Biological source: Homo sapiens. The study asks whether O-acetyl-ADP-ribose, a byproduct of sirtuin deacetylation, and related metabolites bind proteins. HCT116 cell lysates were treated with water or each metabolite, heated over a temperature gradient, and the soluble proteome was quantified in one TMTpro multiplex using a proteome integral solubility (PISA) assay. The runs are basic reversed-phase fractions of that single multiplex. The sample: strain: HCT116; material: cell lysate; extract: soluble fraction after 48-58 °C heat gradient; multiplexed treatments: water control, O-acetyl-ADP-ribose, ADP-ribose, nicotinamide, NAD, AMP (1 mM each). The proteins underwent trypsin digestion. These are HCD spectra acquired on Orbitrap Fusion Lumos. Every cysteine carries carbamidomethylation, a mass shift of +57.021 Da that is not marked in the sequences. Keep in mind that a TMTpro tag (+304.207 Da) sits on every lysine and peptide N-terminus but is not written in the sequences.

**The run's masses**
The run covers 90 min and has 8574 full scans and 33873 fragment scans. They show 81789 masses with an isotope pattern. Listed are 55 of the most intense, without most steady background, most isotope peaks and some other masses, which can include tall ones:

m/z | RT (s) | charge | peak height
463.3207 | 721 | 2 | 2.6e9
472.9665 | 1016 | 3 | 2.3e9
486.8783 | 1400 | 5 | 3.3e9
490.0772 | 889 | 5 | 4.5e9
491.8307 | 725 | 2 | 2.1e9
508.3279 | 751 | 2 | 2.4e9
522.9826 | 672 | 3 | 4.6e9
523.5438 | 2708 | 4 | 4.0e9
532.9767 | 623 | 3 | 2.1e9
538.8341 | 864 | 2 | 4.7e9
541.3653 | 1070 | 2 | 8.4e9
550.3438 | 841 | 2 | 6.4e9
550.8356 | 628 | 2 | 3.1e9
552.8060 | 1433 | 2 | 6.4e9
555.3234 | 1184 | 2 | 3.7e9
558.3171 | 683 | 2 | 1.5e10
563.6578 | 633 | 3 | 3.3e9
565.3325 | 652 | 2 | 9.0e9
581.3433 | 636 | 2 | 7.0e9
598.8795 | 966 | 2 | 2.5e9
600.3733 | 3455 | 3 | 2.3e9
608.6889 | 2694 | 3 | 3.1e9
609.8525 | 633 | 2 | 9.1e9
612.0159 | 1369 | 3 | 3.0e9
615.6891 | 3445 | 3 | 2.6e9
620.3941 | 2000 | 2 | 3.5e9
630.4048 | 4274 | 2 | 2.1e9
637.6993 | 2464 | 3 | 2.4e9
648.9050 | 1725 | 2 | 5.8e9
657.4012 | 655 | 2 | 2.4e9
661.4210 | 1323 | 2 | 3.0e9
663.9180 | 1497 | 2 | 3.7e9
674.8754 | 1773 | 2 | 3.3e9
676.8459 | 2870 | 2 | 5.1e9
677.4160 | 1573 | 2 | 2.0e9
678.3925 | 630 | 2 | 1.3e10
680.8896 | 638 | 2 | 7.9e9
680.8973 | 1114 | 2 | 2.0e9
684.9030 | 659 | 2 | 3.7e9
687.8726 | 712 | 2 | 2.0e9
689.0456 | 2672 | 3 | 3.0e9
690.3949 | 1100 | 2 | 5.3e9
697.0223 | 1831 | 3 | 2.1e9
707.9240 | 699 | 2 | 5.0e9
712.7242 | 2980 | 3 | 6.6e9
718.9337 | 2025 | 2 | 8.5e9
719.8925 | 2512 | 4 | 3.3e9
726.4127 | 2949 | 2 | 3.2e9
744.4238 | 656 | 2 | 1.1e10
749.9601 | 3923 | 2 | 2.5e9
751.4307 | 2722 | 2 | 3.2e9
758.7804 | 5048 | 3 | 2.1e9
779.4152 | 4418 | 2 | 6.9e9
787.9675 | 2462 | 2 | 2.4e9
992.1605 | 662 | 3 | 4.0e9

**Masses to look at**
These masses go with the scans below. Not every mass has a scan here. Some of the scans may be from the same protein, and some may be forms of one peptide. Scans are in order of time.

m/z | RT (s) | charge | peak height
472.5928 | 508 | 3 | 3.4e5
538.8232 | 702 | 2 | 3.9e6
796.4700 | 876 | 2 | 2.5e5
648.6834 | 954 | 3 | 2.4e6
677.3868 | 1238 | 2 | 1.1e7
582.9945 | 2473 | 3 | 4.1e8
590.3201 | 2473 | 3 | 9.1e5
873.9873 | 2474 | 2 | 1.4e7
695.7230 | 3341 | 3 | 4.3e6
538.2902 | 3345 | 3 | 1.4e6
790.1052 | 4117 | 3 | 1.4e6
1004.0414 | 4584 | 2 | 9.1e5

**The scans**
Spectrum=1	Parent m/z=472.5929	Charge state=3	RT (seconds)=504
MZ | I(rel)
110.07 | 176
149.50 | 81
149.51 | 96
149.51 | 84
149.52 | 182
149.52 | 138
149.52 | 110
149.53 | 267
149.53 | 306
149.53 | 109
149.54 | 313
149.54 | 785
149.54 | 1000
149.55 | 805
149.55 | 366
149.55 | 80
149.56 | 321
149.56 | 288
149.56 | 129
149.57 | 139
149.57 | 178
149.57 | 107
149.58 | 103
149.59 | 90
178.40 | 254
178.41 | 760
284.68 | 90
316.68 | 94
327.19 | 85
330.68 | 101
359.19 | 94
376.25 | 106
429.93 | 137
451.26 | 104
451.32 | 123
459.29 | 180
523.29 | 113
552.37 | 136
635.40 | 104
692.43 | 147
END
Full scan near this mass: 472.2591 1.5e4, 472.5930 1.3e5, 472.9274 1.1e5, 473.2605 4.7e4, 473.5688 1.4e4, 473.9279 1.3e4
Best hit: AM[Oxidation]HGM[Oxidation]TK - very likely
Source protein: Probable bifunctional dTTP/UTP pyrophosphatase/methyltransferase protein (ASMTL, O95671)
Fragment matches: imm. H (110.07), b3++ (330.68), b4++ (359.19), b1+ (376.25), precursor-CH4SO+++ (451.26), y1+ (451.32), b2-CH4SO+ (459.29), b2+ (523.29), y2+ (552.37), y3-CH4SO+ (635.40), y4-CH4SO+ (692.43)

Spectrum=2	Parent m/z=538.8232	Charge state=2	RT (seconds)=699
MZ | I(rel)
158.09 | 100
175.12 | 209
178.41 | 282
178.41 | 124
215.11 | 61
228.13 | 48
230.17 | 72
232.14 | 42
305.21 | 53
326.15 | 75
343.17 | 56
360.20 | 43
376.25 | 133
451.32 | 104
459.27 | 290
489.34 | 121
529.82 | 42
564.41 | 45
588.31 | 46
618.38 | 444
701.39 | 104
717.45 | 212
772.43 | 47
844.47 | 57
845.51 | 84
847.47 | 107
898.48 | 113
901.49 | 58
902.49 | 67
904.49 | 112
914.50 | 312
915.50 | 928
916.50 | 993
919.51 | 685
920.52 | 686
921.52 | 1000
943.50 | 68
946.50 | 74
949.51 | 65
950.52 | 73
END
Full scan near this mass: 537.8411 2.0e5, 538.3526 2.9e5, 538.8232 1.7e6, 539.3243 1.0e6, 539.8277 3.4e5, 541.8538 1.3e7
Best hit: ALEVANR - very likely
Source protein: Probable bifunctional dTTP/UTP pyrophosphatase/methyltransferase protein (ASMTL, O95671)
Fragment matches: y1-NH3+ (158.09), y1+ (175.12), tag ion (305.21), y3-NH3+ (343.17), y3+ (360.20), b1+ (376.25), y4+ (459.27), b2+ (489.34), precursor-H2O++ (529.82), y5+ (588.31), b3+ (618.38), y6+ (701.39), b4+ (717.45)

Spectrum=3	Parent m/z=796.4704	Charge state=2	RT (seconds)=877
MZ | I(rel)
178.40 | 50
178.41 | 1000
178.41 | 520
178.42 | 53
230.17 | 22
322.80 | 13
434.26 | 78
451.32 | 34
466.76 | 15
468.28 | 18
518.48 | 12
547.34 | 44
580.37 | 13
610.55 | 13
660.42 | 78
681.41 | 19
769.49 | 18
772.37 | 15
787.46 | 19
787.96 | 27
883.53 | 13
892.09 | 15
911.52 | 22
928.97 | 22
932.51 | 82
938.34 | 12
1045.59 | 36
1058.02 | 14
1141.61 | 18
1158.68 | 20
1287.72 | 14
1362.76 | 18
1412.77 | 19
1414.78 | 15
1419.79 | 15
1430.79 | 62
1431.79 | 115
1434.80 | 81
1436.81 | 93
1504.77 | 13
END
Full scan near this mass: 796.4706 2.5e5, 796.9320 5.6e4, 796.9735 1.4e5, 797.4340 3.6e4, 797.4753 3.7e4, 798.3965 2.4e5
Best hit: EILHNTEK - near certain
Source protein: Leucine-rich repeat flightless-interacting protein 1 (LRRFIP1, Q32MZ4)
Fragment matches: b1+ (434.26), y1+ (451.32), y5++ (466.76), b2+ (547.34), y2+ (580.37), b3+ (660.42), y3+ (681.41), precursor-H2O++ (787.46), precursor-NH3++ (787.96), a5+ (883.53), b5+ (911.52), y5+ (932.51), y6+ (1045.59), b7+ (1141.61), y7+ (1158.68)

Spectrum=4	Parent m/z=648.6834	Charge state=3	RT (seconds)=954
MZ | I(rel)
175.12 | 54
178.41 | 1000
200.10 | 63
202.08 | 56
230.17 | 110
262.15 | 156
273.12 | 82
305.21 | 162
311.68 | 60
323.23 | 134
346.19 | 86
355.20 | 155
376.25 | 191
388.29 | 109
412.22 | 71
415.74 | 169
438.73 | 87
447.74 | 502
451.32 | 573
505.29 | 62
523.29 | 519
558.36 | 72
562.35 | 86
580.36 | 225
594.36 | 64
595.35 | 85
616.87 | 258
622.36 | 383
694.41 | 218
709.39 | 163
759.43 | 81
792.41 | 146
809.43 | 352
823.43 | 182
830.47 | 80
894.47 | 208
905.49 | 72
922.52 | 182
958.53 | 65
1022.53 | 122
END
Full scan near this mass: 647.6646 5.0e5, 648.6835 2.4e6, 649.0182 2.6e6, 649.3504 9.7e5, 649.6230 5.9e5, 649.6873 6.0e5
Best hit: AM[Oxidation]VSNAQLDNEK - near certain
Source protein: Leucine-rich repeat flightless-interacting protein 1 (LRRFIP1, Q32MZ4) (or a close relative)
Fragment matches: int. AQ (200.10), int. SN (202.08), int. SNA (273.12), tag ion (305.21), b1+ (376.25), y1+ (451.32), b2+ (523.29), b3-CH4SO+ (558.36), y2-H2O+ (562.35), y2+ (580.36), a3+ (594.36), b3+ (622.36), y3+ (694.41), b4+ (709.39), b5-CH4SO+ (759.43), y4-NH3+ (792.41), y4+ (809.43), b5+ (823.43), b6-CH4SO+ (830.47), b6+ (894.47), y5-NH3+ (905.49), y5+ (922.52), b7-CH4SO+ (958.53), b7+ (1022.53)

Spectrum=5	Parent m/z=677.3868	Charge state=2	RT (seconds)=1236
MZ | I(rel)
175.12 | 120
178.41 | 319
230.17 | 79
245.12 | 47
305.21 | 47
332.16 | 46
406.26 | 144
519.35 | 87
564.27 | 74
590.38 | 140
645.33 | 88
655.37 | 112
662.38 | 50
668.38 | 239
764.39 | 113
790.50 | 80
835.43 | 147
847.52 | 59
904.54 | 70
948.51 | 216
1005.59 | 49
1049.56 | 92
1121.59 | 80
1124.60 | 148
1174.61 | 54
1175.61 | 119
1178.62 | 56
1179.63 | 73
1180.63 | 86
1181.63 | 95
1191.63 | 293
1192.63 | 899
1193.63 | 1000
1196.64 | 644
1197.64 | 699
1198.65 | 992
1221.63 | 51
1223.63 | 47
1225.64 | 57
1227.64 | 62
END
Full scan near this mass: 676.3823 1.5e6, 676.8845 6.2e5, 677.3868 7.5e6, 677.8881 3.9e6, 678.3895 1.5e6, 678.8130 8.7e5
Best hit: TLASLGGTSSR - near certain
Source protein: Leucine-rich repeat flightless-interacting protein 1 (LRRFIP1, Q32MZ4)
Fragment matches: y1+ (175.12), y2-NH3+ (245.12), tag ion (305.21), y3-NH3+ (332.16), b1+ (406.26), b2+ (519.35), y6+ (564.27), b3+ (590.38), precursor-H2O++ (668.38), y8+ (764.39), b5+ (790.50), y9+ (835.43), b6+ (847.52), b7+ (904.54), y10+ (948.51), b8+ (1005.59)

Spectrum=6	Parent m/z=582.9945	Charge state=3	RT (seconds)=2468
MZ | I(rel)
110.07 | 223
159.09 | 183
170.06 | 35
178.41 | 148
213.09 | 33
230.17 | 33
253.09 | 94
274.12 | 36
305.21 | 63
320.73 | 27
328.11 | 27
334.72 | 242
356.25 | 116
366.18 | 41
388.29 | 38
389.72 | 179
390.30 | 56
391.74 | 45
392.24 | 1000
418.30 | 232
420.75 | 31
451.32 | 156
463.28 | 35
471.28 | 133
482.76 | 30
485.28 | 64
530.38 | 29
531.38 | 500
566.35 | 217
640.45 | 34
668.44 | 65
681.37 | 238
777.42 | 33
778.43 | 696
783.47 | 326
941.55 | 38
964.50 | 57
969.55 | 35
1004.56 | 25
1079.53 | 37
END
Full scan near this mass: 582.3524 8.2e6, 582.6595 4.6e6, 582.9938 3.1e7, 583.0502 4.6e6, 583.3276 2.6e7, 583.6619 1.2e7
Best hit: ILHDWPDDK - near certain
Source protein: Probable bifunctional dTTP/UTP pyrophosphatase/methyltransferase protein (ASMTL, O95671)
Fragment matches: imm. H (110.07), imm. W (159.09), int. PD (213.09), int. HD (253.09), tag ion (305.21), int. PDD (328.11), b3++ (334.72), int. LHD (366.18), y4++ (389.72), a1+ (390.30), b4++ (392.24), b1+ (418.30), y1+ (451.32), y5++ (482.76), b5++ (485.28), b2+ (531.38), y2+ (566.35), a3+ (640.45), b3+ (668.44), y3+ (681.37), y4+ (778.43), b4+ (783.47), a5+ (941.55), y5+ (964.50), b5+ (969.55), y6+ (1079.53)

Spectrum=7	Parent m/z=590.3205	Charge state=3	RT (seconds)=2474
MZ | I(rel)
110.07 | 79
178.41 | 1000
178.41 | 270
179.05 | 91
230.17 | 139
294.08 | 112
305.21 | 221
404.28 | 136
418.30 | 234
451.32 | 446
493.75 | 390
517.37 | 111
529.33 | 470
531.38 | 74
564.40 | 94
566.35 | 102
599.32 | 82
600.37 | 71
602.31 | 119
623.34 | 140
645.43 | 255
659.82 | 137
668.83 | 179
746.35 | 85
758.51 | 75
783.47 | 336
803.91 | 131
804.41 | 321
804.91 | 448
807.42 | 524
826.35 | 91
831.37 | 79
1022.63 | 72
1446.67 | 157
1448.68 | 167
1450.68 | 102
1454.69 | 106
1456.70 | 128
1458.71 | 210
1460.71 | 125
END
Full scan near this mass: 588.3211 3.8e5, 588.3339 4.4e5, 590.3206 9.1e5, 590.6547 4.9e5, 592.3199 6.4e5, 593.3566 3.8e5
Against scan 6, the neutral mass is about 21.98 Da heavier. The peaks in common include scan 6's b1+, b2+, b4+, y1+ and y2+. Moved by the same mass, divided by the ion's charge: scan 6's y5++ to 493.75.
Best hit: ILHDWPDDK with a sodium ion in place of a proton (+21.982 Da) (unlocalised) - very likely
Source protein: Probable bifunctional dTTP/UTP pyrophosphatase/methyltransferase protein (ASMTL, O95671)
Fragment matches: imm. H (110.07), tag ion (305.21), b1+ (418.30), y1+ (451.32), y5++ (493.75), b2+ (531.38), y2+ (566.35), b7++ (602.31), b8++ (659.82), b4+ (783.47)

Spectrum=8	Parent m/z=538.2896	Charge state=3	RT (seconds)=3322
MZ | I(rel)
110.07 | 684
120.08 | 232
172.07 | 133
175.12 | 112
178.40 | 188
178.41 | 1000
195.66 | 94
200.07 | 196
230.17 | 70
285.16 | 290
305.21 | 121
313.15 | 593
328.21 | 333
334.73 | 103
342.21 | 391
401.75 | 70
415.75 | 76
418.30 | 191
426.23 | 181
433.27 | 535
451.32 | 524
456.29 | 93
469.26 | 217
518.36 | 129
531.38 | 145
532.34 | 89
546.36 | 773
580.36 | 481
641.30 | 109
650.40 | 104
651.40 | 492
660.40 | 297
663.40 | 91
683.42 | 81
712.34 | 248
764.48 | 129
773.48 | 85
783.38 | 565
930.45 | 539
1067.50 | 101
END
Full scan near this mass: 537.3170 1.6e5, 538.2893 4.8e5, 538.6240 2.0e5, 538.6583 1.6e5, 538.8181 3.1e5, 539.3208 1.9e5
Best hit: QIHFAAGDFFR - near certain
Source protein: Probable bifunctional dTTP/UTP pyrophosphatase/methyltransferase protein (ASMTL, O95671)
Fragment matches: imm. H (110.07), imm. F (120.08), y1+ (175.12), tag ion (305.21), b3++ (342.21), b4++ (415.75), b1+ (433.27), y3+ (469.26), a2+ (518.36), b2+ (546.36), y5+ (641.30), b3+ (683.42), y6+ (712.34), y7+ (783.38), y8+ (930.45), y9+ (1067.50)

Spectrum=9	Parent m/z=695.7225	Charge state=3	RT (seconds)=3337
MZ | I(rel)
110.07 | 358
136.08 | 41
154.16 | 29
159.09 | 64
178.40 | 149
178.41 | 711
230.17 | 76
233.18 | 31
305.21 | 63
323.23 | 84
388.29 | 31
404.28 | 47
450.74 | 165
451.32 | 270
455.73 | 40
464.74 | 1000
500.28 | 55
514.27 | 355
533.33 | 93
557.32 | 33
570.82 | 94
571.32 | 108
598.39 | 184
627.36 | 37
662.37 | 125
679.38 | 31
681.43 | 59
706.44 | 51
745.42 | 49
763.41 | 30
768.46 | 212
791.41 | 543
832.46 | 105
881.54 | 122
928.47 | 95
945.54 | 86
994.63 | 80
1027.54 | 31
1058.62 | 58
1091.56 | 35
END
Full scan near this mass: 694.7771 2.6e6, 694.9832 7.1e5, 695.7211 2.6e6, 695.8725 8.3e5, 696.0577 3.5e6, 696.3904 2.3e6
Best hit: VEEEHVILSM[Oxidation]FK - near certain
Source protein: Iron-responsive element-binding protein 2 (IREB2, P48200)
Fragment matches: imm. H (110.07), tag ion (305.21), b1+ (404.28), y1+ (451.32), b5-H2O++ (455.73), b5++ (464.74), b6++ (514.27), b2+ (533.33), b7++ (570.82), b7++ 13C (571.32), y2+ (598.39), b8++ (627.36), b3+ (662.37), y3-CH4SO+ (681.43), y3+ (745.42), a4+ (763.41), y4-CH4SO+ (768.46), b4+ (791.41), y4+ (832.46), y5-CH4SO+ (881.54), b5+ (928.47), y5+ (945.54), y6-CH4SO+ (994.63), b6+ (1027.54), y6+ (1058.62)

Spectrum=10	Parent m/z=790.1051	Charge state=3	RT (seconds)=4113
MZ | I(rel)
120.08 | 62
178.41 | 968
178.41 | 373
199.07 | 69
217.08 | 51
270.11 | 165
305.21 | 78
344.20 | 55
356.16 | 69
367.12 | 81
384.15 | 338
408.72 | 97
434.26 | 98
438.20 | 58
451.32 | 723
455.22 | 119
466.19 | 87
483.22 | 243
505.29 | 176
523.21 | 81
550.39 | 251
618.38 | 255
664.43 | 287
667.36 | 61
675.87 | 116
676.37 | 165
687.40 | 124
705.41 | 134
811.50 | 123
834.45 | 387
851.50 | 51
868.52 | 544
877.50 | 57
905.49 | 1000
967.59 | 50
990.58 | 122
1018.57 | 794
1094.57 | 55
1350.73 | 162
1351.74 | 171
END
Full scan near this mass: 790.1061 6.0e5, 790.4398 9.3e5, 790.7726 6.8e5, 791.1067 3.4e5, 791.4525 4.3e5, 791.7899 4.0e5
Best hit: EALSEALPGDNVGFNVK - near certain
Source protein: Elongation factor 1-alpha 1 (EEF1A1, P68104) (or a close relative)
Fragment matches: imm. F (120.08), int. SE-H2O (199.07), int. SE (217.08), int. PGD (270.11), tag ion (305.21), int. PGDN (384.15), b1+ (434.26), y1+ (451.32), int. PGDNV (483.22), b2+ (505.29), y2+ (550.39), b3+ (618.38), y3+ (664.43), y10-NH3++ (667.36), y10++ (675.87), y10++ 13C (676.37), b4-H2O+ (687.40), b4+ (705.41), y4+ (811.50), b5+ (834.45), y5-NH3+ (851.50), y5+ (868.52), a6+ (877.50), b6+ (905.49), y6+ (967.59), a7+ (990.58), b7+ (1018.57), y10+ (1350.73), y10+ 13C (1351.74)

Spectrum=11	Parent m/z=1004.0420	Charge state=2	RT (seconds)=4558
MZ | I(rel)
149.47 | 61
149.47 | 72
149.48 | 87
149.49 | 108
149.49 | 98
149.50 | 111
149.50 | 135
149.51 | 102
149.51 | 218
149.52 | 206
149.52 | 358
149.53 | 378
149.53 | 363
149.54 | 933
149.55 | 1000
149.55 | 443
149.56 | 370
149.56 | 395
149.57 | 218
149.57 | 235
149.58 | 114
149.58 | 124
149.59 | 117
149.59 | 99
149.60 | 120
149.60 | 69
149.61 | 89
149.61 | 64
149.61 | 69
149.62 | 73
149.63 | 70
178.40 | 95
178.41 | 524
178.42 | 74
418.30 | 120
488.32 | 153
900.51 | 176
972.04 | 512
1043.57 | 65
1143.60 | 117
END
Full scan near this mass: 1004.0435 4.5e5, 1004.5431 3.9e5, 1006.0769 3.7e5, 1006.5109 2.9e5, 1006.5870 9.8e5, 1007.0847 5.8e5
Best hit: LLM[Oxidation]ADQDSPLDLTVR - very likely
Source protein: Ligand-dependent corepressor (LCOR, Q96JN0)
Fragment matches: b1+ (418.30), y4+ (488.32), y8+ (900.51), precursor-CH4SO++ (972.04), b7-CH4SO+ (1043.57), y10+ (1143.60)

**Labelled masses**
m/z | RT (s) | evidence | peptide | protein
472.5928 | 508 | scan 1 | AM[Oxidation]HGM[Oxidation]TK | ASMTL
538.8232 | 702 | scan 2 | ALEVANR | ASMTL
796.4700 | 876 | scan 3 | EILHNTEK | LRRFIP1
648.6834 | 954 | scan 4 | AM[Oxidation]VSNAQLDNEK | LRRFIP1 (or a close relative)
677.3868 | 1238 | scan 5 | TLASLGGTSSR | LRRFIP1
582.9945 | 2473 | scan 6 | ILHDWPDDK | ASMTL
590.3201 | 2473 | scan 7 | ILHDWPDDK and a sodium ion in place of a proton (+21.982 Da), position not fixed by the fragments | ASMTL
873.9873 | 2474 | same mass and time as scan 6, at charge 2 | ILHDWPDDK | ASMTL
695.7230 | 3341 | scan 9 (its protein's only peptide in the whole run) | VEEEHVILSM[Oxidation]FK | IREB2 (rests on one peptide)
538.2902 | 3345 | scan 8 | QIHFAAGDFFR | ASMTL
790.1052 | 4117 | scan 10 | EALSEALPGDNVGFNVK | EEF1A1 (or a close relative)
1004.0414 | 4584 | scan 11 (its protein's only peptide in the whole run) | LLM[Oxidation]ADQDSPLDLTVR | LCOR (rests on one peptide)

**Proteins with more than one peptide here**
- Scans 1, 2, 6, 7 and 8: 4 peptides of Probable bifunctional dTTP/UTP pyrophosphatase/methyltransferase protein (ASMTL, O95671). These scans cover residues 66-72, 431-437, 502-512 and 526-534 of its 621 residues.
- Scans 3, 4 and 5: 3 peptides of Leucine-rich repeat flightless-interacting protein 1 (LRRFIP1, Q32MZ4). These scans cover residues 107-117, 174-185 and 316-323 of its 808 residues. 1 of the peptides could also come from a close relative.